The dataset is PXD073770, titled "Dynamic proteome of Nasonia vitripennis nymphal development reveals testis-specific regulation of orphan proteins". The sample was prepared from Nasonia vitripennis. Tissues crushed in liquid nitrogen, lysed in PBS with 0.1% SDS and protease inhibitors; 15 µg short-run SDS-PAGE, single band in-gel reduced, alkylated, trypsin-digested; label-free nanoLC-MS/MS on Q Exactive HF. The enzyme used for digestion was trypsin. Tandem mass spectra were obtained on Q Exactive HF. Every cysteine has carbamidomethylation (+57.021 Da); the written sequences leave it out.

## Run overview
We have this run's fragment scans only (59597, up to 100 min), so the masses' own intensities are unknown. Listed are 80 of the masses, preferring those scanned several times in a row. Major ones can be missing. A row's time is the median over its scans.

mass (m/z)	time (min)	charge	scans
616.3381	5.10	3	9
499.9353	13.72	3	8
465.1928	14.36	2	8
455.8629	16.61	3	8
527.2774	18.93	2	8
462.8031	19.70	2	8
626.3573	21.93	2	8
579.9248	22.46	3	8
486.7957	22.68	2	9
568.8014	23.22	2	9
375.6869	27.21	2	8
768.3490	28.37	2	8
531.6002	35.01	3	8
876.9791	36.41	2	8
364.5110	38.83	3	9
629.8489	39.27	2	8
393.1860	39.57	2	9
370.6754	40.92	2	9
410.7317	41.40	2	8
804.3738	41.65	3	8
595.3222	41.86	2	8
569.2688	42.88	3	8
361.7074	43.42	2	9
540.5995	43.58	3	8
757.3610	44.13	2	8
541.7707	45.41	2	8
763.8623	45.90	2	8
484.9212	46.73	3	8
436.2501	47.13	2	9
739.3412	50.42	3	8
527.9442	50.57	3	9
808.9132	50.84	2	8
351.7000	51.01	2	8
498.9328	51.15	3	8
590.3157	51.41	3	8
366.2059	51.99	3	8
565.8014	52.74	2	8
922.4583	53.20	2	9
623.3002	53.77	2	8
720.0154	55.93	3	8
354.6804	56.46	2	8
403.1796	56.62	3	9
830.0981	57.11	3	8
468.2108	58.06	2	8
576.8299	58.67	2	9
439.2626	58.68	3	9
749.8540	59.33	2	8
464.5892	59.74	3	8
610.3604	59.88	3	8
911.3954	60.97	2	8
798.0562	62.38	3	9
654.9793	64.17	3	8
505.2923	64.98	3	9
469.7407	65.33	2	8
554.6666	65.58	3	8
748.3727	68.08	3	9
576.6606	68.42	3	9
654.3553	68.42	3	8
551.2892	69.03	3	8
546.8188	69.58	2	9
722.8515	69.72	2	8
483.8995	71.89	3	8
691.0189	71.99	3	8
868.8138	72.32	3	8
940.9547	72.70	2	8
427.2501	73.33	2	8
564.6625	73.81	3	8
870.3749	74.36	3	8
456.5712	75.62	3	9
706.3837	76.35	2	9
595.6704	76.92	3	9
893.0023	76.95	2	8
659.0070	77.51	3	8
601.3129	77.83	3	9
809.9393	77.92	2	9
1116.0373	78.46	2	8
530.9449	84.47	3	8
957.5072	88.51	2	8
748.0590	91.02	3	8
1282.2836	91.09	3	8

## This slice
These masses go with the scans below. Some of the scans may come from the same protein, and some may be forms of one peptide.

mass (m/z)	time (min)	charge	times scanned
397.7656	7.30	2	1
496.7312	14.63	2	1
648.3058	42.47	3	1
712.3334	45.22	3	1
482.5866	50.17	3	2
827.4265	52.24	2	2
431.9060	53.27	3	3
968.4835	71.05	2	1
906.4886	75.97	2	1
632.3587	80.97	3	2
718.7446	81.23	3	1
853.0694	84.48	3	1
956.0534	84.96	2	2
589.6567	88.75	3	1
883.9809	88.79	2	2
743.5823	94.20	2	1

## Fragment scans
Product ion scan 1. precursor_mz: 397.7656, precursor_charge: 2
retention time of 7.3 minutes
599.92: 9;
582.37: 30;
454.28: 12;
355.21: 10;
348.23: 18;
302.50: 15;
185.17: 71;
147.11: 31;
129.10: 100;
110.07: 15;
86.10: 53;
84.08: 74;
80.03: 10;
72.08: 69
Likeliest peptide: VLKVHAK
Probability: 0.99
Protein: Peptidase S1 domain-containing protein (A0A7M7HGU3)
Marked peaks: y1-H2O (129.10), imm K-NH3 (84.08), a2 (185.17), imm V (72.08), imm L/I (86.10), y1 (147.11), y5 (582.37), y6++ (348.23), imm H (110.07), y4 (454.28), y3 (355.21)

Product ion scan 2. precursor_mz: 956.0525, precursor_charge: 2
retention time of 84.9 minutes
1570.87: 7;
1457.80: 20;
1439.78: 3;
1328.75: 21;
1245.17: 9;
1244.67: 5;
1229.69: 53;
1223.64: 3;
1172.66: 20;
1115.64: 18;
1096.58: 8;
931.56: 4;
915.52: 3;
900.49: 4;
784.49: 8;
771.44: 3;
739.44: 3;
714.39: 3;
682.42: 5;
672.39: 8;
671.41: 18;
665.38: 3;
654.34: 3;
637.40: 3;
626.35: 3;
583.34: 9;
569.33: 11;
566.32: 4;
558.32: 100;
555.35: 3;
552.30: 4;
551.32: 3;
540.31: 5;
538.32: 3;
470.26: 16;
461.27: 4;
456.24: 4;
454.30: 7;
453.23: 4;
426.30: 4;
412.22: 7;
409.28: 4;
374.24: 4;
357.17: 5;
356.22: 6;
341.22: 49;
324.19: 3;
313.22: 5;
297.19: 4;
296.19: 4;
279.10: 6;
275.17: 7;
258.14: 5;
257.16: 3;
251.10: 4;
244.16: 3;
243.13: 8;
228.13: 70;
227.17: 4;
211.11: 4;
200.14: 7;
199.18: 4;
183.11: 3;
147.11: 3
Likeliest peptide: LNIIEVGGPSFLLPSVQK
Probability: 0.99
Protein: Peptidase S1 domain-containing protein (A0A7M7HGU3)
Marked peaks: y5 (558.32), b2 (228.13), y12 (1229.69), b3 (341.22), y13 (1328.75), y11 (1172.66), y14 (1457.80), y6 (671.41), y10 (1115.64), int NIIE (470.26), b5 (583.34), y7 (784.49), int IE (243.13), y15 (1570.87), int PSVQ (412.22), b4 (454.30), a2 (200.14), y2 (275.17), int IIE (356.22), b6 (682.42), y2-NH3 (258.14), y5-H2O (540.31), a3 (313.22), b5-NH3 (566.32), b2-NH3 (211.11), int II (227.17), int II-CO (199.18), y4 (461.27), a4 (426.30), y3 (374.24), y8 (931.56), y2-H2O (257.16), b6-NH3 (665.38), y14-H2O (1439.78), b7 (739.44), y1 (147.11), b3-NH3 (324.19)

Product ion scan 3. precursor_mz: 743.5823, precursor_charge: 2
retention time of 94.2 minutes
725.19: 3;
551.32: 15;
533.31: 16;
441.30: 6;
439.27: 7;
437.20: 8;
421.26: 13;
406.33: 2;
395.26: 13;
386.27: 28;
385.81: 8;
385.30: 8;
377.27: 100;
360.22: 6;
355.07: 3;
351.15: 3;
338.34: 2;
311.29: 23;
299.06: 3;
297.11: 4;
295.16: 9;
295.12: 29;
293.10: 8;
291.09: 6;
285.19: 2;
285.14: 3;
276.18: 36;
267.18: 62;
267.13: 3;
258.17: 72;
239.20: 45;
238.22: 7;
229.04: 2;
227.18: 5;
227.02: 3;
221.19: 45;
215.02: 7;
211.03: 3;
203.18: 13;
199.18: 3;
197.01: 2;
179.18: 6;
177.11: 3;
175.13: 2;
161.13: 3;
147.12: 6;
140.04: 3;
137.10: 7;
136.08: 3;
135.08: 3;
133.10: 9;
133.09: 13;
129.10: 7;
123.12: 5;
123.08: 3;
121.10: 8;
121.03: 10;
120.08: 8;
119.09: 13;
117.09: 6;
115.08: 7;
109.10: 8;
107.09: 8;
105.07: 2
Likeliest peptide: no peptide assigned

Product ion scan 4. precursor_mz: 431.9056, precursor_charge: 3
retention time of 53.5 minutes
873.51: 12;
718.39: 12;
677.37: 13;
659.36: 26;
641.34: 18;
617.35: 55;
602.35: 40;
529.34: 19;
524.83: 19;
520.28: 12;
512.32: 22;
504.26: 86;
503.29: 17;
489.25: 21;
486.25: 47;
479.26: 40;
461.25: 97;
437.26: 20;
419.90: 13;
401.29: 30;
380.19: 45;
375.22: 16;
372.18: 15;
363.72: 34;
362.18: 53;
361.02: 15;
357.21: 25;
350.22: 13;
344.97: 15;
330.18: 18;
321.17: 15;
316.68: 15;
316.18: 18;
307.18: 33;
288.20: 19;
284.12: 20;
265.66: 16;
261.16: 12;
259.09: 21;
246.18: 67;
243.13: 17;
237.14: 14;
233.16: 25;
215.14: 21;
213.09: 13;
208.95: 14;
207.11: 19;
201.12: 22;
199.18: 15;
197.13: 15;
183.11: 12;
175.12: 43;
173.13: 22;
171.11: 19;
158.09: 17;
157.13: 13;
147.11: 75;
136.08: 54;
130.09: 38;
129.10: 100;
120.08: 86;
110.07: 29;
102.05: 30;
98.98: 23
Likeliest peptide: ELHVPTLEEVK
Probability: 0.99
Protein: Peptidase S1 domain-containing protein (A0A7M7HGU3)
Marked peaks: y1-H2O (129.10), b4-H2O (461.25), y4 (504.26), y1 (147.11), y2 (246.18), y5 (617.35), b3-H2O (362.18), y4-H2O (486.25), b3 (380.19), b4 (479.26), y1-NH3 (130.09), a1 (102.05), imm H (110.07), b6-H2O (659.36), y3-H2O (357.21), a2 (215.14), int EE (259.09), b6-H2O++ (330.18), b2 (243.13), y3 (375.22), int LEE (372.18), int VP (197.13), int HV (237.14), b6 (677.37), y6 (718.39)

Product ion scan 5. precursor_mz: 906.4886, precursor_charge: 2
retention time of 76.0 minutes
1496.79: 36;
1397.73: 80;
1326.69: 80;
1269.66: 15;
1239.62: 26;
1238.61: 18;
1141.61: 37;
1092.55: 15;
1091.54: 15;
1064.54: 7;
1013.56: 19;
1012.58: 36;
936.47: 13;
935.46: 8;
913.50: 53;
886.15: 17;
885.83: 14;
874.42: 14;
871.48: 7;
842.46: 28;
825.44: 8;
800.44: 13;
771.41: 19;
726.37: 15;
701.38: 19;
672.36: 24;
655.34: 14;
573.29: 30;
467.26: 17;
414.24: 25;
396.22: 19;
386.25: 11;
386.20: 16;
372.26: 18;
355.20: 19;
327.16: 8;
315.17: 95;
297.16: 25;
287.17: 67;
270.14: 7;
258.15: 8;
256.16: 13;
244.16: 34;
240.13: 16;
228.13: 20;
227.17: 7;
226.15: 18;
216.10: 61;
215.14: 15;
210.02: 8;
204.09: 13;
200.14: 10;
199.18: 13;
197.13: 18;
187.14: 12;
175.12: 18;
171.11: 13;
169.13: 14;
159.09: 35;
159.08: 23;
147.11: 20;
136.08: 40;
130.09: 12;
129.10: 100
Likeliest peptide: no confident match
Seems to contain ions of: SAGVVAGQEVAAVVAEEPK (2+, m/z 905.98): y1 (147.11), b2 (159.08), b3 (216.10), y2 (244.16), b4 (315.17), b5 (414.24), y5 (573.29), y6 (672.36), y8 (842.46), y9 (913.50), y11 (1141.61), y12 (1269.66), y13 (1326.69), y14 (1397.73), y15 (1496.79)

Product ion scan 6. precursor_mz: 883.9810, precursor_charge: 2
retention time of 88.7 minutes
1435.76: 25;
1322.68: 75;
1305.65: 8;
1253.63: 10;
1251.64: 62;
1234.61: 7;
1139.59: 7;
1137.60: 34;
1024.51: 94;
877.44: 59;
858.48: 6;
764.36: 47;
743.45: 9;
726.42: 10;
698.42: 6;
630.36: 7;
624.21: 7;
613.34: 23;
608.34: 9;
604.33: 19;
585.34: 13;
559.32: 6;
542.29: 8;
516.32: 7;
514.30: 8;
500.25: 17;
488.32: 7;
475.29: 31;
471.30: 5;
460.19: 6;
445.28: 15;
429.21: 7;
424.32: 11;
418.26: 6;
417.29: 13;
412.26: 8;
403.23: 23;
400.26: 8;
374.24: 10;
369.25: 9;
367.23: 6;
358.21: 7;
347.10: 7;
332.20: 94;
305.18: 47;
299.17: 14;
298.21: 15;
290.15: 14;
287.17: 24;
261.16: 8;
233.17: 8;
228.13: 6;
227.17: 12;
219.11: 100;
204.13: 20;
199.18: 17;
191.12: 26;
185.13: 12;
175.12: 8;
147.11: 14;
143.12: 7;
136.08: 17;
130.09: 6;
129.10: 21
Likeliest peptide: FALLANLFLCEGITGK
Probability: 0.99
Protein: Peptidase S1 domain-containing protein (A0A7M7HGU3)
Marked peaks: b2 (219.11), b3 (332.20), y9 (1024.51), y12 (1322.68), y11 (1251.64), y8 (877.44), y7 (764.36), y3 (305.18), y10 (1137.60), y5 (475.29), a2 (191.12), y13 (1435.76), y3-H2O (287.17), b6-NH3 (613.34), y1-H2O (129.10), y2 (204.13), y6 (604.33), int LL-CO (199.18), int ALL (298.21), b4 (445.28), int LAN (299.17), y1 (147.11), a4 (417.29), int AL (185.13), int LL (227.17), b7-NH3 (726.42), int LFL (374.24), int ALLA (369.25), int LLAN (412.26), y4-H2O (400.26), int LF-CO (233.17), int LF (261.16), y12-NH3 (1305.65), y11-NH3 (1234.61), int CEG (347.10), b5 (516.32), b6 (630.36), y4 (418.26), int LCEG (460.19), y1-NH3 (130.09), int NL (228.13)

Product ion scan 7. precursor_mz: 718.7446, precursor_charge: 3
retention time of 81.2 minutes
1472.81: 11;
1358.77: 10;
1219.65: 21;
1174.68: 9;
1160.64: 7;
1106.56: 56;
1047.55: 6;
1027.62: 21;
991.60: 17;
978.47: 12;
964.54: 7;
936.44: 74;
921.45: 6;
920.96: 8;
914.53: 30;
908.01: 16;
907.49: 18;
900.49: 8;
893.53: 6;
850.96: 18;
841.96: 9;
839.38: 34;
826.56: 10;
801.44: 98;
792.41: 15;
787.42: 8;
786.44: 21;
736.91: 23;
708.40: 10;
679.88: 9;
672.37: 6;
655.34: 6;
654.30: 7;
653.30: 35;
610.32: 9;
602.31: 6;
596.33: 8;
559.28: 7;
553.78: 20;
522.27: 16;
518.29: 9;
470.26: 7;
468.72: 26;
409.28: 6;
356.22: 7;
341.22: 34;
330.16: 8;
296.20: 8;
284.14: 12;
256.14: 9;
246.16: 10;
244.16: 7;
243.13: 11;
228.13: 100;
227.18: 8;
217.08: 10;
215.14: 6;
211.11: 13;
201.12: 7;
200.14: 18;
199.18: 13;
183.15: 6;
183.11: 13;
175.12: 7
Against scan 2, this peptide measures about 243.12 Da heavier. Shared peaks include that scan's b2 and b3. Moved by the same mass: scan 2's y2 to 518.29 (y4 here), y5 to 801.44 (y7 here), y6 to 914.53 (y8 here), y7 to 1027.62 (y9 here), y8 to 1174.68 (y10 here).
Likeliest peptide: LNIIEVGGPSFLLPSVQKDK
Probability: 0.99
Protein: Peptidase S1 domain-containing protein (A0A7M7HGU3)
Marked peaks: b2 (228.13), y7 (801.44), b3 (341.22), y8 (914.53), y14++ (736.91), y9 (1027.62), y15++ (786.44), a2 (200.14), y16++ (850.96), b2-NH3 (211.11), int II-CO (199.18), int IE (243.13), y14 (1472.81), y13++ (708.40), y12 (1358.77), y16-H2O++ (841.96), y4 (518.29), y12++ (679.88), y10 (1174.68), int II (227.18), int IIE (356.22), int NIIE (470.26), int PSVQKD (655.34), int IE-CO (215.14)
Probably co-isolated: AKDFRPLYDIPWMFEAR (3+, m/z 719.03): y1 (175.12), y2 (246.16), y4 (522.27), y5 (653.30), y6 (839.38), y7 (936.44), b9 (1106.56), b10 (1219.65)

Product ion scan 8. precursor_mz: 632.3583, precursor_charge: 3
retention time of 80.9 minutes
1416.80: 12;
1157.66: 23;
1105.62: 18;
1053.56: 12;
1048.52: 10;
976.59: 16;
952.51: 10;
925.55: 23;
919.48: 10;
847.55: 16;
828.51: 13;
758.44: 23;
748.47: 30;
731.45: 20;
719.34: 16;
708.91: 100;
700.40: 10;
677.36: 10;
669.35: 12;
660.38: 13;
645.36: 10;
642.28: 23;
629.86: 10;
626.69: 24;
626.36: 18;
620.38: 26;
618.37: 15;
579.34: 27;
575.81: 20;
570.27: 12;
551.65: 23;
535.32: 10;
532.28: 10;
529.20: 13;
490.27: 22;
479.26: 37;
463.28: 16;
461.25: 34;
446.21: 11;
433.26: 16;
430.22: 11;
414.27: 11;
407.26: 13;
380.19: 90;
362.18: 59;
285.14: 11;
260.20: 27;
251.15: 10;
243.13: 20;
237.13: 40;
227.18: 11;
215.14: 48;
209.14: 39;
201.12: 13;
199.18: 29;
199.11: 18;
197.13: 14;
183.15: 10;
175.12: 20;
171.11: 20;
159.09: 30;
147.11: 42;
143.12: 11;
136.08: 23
Against scan 4, the neutral mass is about 601.36 Da heavier. Shared peaks include that scan's b2, b3, b4, b6 and y1. Shifted by that mass: scan 4's y4 to 1105.62 (y9 here).
Likeliest peptide: ELHVPTLEEVKNVFLK
Probability: 0.99
Protein: Peptidase S1 domain-containing protein (A0A7M7HGU3)
Marked peaks: y12++ (708.91), b3 (380.19), b3-H2O (362.18), a2 (215.14), y1 (147.11), int HV (237.13), int HV-CO (209.14), b4 (479.26), b4-H2O (461.25), y6 (748.47), y2 (260.20), y5 (620.38), precursor-NH3+++ (626.69), y14+++ (551.65), y13++ (758.44), b2 (243.13), int PT-CO (171.11), y6-NH3 (731.45), int PT (199.11), y9 (1105.62), precursor-H2O+++ (626.36), int VP (197.13), y11++ (660.38), y3 (407.26), y12 (1416.80), int PTLEEV (669.35), b6 (677.36), b9 (1048.52), y12-NH3++ (700.40), b8 (919.48), int LH (251.15)

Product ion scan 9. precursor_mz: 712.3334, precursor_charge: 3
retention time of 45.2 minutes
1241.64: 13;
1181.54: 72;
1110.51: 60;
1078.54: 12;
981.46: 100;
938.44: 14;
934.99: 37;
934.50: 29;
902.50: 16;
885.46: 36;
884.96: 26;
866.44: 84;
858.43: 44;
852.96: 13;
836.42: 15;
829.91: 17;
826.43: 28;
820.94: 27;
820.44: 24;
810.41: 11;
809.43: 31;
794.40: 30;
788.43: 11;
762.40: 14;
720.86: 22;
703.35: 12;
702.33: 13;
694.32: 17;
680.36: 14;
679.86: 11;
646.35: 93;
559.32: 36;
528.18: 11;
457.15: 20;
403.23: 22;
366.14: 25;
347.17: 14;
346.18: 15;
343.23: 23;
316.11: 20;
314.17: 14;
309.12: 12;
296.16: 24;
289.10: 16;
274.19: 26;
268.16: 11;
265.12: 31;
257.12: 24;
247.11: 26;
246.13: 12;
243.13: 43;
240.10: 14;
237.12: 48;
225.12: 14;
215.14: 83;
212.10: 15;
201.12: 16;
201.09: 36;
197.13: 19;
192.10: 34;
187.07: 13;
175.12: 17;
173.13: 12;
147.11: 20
Likeliest peptide: EGACGAFAQYNKDQLM[Oxidation]SVK as its M+2 isotope
Probability: 0.90
Protein: F-actin-capping protein subunit alpha (100123517, A0A7M7G7P7)
Marked peaks: y15++ (858.43), y13++ (794.40), y15-CH4SO++ (826.43), y12++ (720.86), b5-H2O (457.15), y1 (147.11), y14++ (829.91), y7 (836.42), y13-CH4SO++ (762.40), y16++ (938.44), b3-H2O (240.10), b2 (187.07), y10 (1241.64), b6-H2O (528.18)

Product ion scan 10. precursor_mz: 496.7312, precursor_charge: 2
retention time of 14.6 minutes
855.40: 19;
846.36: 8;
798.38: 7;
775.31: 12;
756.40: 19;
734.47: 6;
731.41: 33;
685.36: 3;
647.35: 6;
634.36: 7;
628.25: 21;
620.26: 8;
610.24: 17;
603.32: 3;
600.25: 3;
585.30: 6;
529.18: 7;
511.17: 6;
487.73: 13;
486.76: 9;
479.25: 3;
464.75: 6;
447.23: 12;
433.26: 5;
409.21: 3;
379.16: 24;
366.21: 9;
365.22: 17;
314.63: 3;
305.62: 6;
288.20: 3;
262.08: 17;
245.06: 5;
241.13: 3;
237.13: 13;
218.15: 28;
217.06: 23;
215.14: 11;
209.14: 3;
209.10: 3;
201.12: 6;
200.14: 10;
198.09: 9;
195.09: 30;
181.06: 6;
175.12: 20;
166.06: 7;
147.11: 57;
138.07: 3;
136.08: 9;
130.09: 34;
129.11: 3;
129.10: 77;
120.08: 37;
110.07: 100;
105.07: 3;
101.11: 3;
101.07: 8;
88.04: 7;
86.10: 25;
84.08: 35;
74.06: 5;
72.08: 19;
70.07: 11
Likeliest peptide: HGSCSVFAK
Probability: 0.90
Protein: F-actin-capping protein subunit alpha (100123517, A0A7M7G7P7)
Marked peaks: imm H (110.07), y1-H2O (129.10), y1 (147.11), imm F (120.08), imm K-NH3 (84.08), y1-NH3 (130.09), b2 (195.09), y2 (218.15), b6 (628.25), y8 (855.40), imm V (72.08), y3 (365.22), b6-H2O (610.24), precursor-H2O++ (487.73), y2-H2O (200.14), b8 (846.36), b5 (529.18), y7 (798.38), b5-H2O (511.17), b6-H2O++ (305.62), y2-NH3 (201.12), a6 (600.25), imm K (101.11), b6++ (314.63)

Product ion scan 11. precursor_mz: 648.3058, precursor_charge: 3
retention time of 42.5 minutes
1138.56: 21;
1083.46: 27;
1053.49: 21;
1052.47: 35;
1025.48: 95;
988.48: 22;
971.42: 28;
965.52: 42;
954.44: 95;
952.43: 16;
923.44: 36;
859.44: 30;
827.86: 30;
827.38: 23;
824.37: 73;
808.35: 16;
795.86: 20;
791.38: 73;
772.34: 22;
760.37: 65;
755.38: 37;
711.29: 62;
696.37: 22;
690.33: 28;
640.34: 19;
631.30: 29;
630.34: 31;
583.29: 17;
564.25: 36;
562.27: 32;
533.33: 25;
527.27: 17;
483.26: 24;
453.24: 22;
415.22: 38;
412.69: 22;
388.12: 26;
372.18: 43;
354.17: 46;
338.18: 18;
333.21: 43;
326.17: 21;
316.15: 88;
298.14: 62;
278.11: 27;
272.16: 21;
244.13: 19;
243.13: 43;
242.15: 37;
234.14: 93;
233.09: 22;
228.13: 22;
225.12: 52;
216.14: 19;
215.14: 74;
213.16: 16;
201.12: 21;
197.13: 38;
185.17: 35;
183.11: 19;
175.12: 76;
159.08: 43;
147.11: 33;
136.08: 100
Likeliest peptide: SALQEEM[Oxidation]IAYTQSHYR
Probability: 0.99
Protein: F-actin-capping protein subunit alpha (100123517, A0A7M7G7P7)
Marked peaks: imm Y (136.08), y7 (954.44), y8 (1025.48), y1 (175.12), y6 (791.38), b2 (159.08), y4 (562.27), y13-NH3++ (827.86), y5 (690.33), y12++ (772.34), b3 (272.16), y9 (1138.56), y2 (338.18)
Probably co-isolated: ELEVLM[Oxidation]M[Oxidation]QNR (2+, m/z 647.81): b2 (243.13), b3 (372.18), y4 (564.25), y5 (711.29), y6 (824.37), y7 (923.44)

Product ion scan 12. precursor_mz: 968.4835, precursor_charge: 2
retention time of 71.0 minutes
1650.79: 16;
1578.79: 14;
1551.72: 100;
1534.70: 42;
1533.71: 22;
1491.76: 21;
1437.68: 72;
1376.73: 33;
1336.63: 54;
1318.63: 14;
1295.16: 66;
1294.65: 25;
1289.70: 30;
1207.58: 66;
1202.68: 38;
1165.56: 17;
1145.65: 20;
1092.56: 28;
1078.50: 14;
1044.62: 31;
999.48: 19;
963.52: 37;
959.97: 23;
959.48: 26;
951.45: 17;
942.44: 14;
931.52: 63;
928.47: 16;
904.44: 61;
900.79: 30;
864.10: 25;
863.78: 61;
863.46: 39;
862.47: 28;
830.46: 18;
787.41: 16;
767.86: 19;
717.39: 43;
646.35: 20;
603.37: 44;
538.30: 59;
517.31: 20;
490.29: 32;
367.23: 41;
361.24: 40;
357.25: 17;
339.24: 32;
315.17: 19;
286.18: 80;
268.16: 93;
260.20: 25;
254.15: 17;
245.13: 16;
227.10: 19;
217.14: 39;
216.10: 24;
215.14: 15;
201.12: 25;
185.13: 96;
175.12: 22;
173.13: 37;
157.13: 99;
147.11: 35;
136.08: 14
Likeliest peptide: IATVNTEDETCVLETLK
Probability: 0.99
Protein: Peptidase S1 domain-containing protein (A0A7M7HGU3)
Marked peaks: y13 (1551.72), a2 (157.13), b2 (185.13), b3-H2O (268.16), b3 (286.18), y12 (1437.68), y10 (1207.58), y11 (1336.63), y5 (603.37), y13-NH3 (1534.70), b4-H2O (367.23), y3 (361.24), y8 (963.52), int TV-CO (173.13), y1 (147.11), y4 (490.29), y7 (862.47), y9 (1092.56), precursor-H2O++ (959.48), int TV (201.12), y2 (260.20), int NT (216.10), precursor-NH3++ (959.97), y13-H2O (1533.71), y13-NH3++ (767.86), int TVN (315.17), y14 (1650.79), int TL (215.14), y11-H2O (1318.63)
Probably co-isolated: MLDSDSSGTITIAELQTR (2+, m/z 969.48): y1 (175.12), b2 (245.13), y4 (517.31), y5 (646.35), y8 (931.52), y10 (1145.65), y11 (1202.68), y12 (1289.70), y14 (1491.76), y15 (1578.79)

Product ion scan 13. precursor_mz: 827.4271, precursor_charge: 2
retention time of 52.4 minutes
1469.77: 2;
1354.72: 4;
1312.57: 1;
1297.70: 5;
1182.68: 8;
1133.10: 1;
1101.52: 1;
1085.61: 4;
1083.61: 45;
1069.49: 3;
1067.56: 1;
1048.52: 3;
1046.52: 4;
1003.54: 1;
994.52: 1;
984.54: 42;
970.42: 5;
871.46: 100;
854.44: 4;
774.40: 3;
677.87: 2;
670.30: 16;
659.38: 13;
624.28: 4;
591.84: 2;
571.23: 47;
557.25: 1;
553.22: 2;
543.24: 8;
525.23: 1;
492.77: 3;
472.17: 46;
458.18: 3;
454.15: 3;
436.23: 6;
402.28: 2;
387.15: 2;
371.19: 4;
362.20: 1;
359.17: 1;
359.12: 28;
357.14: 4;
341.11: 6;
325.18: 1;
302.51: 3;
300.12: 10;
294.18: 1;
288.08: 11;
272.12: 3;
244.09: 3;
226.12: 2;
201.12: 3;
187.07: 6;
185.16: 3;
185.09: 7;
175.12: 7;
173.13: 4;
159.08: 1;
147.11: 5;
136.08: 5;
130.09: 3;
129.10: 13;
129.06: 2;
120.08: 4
Likeliest peptide: [Acetyl]-AADGDVVIPDQEKVR
Probability: 0.99
Protein: F-actin-capping protein subunit alpha (100123517, A0A7M7G7P7)
Marked peaks: y7 (871.46), b6 (571.23), b5 (472.17), y9 (1083.61), y8 (984.54), int ADGD (359.12), b7 (670.30), y5 (659.38), int DGD (288.08), b3 (300.12), a6 (543.24), y10 (1182.68), b2 (185.09), y1 (175.12), int AD (187.07), y7++ (436.23), y11 (1297.70), b4 (357.14), y7-NH3 (854.44), y12 (1354.72), int GDVV (371.19), y8++ (492.77), int DQ (244.09), a3 (272.12), y6 (774.40), b5-H2O (454.15), y13 (1469.77), y10++ (591.84), b6-H2O (553.22), int DGDV (387.15), y3 (402.28), y12++ (677.87), int AD-CO (159.08)

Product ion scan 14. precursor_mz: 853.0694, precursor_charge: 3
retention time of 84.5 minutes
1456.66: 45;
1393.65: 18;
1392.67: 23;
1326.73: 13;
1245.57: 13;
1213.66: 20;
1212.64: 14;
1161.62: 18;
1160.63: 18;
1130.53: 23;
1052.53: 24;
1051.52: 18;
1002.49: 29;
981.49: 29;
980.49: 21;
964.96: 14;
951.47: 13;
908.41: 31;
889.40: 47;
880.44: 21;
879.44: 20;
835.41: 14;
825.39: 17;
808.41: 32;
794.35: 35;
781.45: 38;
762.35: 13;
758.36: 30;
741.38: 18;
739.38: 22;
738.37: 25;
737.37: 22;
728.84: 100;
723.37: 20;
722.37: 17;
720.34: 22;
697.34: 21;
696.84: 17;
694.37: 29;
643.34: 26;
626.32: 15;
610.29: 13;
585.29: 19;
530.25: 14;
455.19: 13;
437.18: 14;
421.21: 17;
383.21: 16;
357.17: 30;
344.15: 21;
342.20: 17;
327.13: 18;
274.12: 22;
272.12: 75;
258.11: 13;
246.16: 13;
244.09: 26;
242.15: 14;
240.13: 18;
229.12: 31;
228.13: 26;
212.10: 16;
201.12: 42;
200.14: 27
Likeliest peptide: GVDLDQLLDMPNDQLMDLM[Oxidation]HAR as its M+1 isotope
Probability: 0.99
Protein: 40S ribosomal protein S15 (100113507, A0A7M7LL64)
Marked peaks: y12++ (728.84), b3 (272.12), y7 (889.40), y12 (1456.66), y13++ (794.35), y15++ (908.41), int LDQ (357.17), y6 (758.36), y8 (1002.49), y6-CH4SO (694.37), y5 (643.34), y12-CH4SO (1392.67), int DLD (344.15), b7-H2O (723.37), int PND (327.13), b7 (741.38), int LLD (342.20), y3 (383.21), y16++ (964.96), y4 (530.25), b9-H2O (951.47), b6-H2O (610.29), int PNDQ (455.19), y2 (246.16), y10 (1245.57)

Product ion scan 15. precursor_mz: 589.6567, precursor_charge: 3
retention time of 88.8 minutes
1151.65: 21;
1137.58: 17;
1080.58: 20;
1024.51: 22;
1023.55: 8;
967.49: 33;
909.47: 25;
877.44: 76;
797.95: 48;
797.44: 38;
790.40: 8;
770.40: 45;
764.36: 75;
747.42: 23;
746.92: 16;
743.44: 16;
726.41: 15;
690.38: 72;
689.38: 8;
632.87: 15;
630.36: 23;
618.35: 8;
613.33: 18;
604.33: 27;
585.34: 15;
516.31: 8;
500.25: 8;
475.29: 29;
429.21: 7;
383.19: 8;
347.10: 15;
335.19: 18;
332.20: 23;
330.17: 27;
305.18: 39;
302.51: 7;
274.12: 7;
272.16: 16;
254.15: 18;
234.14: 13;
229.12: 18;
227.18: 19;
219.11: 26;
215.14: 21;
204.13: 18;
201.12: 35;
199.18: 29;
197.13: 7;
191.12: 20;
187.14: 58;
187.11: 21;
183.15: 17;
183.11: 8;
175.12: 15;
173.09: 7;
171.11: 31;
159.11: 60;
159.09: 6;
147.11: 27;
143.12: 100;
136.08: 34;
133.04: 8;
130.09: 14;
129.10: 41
The same neutral mass as scan 6, in a different charge state and at about the same time. Shared peaks include scan 6's y1, y2, y3, y5, y6, y7, y8 and y9.
Likeliest peptide: FALLANLFLCEGITGK
Probability: 0.99
Protein: Peptidase S1 domain-containing protein (A0A7M7HGU3)
Marked peaks: y8 (877.44), y7 (764.36), y1-H2O (129.10), y3 (305.18), y4-NH3++ (201.12), y5 (475.29), y6 (604.33), y1 (147.11), b2 (219.11), b6 (630.36), b3 (332.20), y9 (1024.51), y2-NH3 (187.11), a2 (191.12), b6-NH3 (613.33), int GIT-H2O (254.15), y2 (204.13), b7 (743.44), int GIT (272.16), int CEG (347.10), b7-NH3 (726.41), y1-NH3 (130.09), b5 (516.31), imm C(cam) (133.04)

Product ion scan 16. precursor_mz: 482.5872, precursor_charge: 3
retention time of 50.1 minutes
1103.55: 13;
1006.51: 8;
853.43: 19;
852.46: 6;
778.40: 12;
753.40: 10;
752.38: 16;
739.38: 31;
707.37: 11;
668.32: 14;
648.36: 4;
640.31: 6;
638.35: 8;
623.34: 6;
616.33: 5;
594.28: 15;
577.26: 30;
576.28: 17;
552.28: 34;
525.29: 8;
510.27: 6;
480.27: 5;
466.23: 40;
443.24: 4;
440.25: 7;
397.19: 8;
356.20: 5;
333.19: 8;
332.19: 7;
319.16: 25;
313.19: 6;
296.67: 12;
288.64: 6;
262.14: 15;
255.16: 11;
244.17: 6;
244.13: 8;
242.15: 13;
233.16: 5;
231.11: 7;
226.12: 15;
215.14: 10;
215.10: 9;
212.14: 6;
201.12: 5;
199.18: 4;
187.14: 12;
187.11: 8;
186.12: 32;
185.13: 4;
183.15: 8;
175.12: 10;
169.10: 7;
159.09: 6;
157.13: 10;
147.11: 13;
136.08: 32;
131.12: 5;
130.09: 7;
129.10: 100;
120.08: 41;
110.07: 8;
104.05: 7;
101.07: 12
Likeliest peptide: VDKPPMALQFGKD
Probability: 0.99
Protein: Peptidase S1 domain-containing protein (A0A7M7HGU3)
Marked peaks: imm F (120.08), y4 (466.23), y10++ (552.28), int GK (186.12), b7 (739.38), y5-NH3 (577.26), y3 (319.16), y5-H2O (576.28), y2 (262.14), y5 (594.28), y10 (1103.55), int LQ (242.15), imm Q (101.07), y7 (778.40), y6 (707.37), int AL-CO (157.13), b2 (215.10), a2 (187.11), int FGK (333.19), int PPMA (397.19), y9 (1006.51), y2-H2O (244.13), imm M (104.05), b4 (440.25), y5-H2O++ (288.64), int PPMAL (510.27), b8 (852.46), int ALQ (313.19), y11++ (616.33), int AL (185.13)

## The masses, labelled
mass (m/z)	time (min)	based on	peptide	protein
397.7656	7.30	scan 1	VLKVHAK	Peptidase S1 domain-containing protein (A0A7M7HGU3)
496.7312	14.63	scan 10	HGSCSVFAK	F-actin-capping protein subunit alpha (A0A7M7G7P7)
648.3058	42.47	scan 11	SALQEEM[Oxidation]IAYTQSHYR	F-actin-capping protein subunit alpha (A0A7M7G7P7)
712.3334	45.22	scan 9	EGACGAFAQYNKDQLM[Oxidation]SVK as its M+2 isotope	F-actin-capping protein subunit alpha (A0A7M7G7P7)
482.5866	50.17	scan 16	VDKPPMALQFGKD	Peptidase S1 domain-containing protein (A0A7M7HGU3)
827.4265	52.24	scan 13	[Acetyl]-AADGDVVIPDQEKVR	F-actin-capping protein subunit alpha (A0A7M7G7P7)
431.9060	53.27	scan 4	ELHVPTLEEVK	Peptidase S1 domain-containing protein (A0A7M7HGU3)
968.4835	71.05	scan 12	IATVNTEDETCVLETLK	Peptidase S1 domain-containing protein (A0A7M7HGU3)
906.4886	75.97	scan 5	not assigned	-
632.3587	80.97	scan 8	ELHVPTLEEVKNVFLK	Peptidase S1 domain-containing protein (A0A7M7HGU3)
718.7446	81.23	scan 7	LNIIEVGGPSFLLPSVQKDK	Peptidase S1 domain-containing protein (A0A7M7HGU3)
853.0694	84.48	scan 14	GVDLDQLLDMPNDQLMDLM[Oxidation]HAR as its M+1 isotope	40S ribosomal protein S15 (A0A7M7LL64)
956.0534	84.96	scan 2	LNIIEVGGPSFLLPSVQK	Peptidase S1 domain-containing protein (A0A7M7HGU3)
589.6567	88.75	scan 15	FALLANLFLCEGITGK	Peptidase S1 domain-containing protein (A0A7M7HGU3)
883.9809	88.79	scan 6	FALLANLFLCEGITGK	Peptidase S1 domain-containing protein (A0A7M7HGU3)
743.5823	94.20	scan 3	not assigned	-

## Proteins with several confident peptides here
- Scans 1, 2, 4, 6, 7, 8, 12, 15 and 16: 8 peptides of Peptidase S1 domain-containing protein (A0A7M7HGU3). These scans cover residues 436-451, 486-505, 558-574, 580-602 and 728-740 of its 740 residues.
- Scans 9, 10, 11 and 13: 4 peptides of F-actin-capping protein subunit alpha (100123517, A0A7M7G7P7). These scans cover residues 2-16, 49-67 and 123-147 of its 289 residues.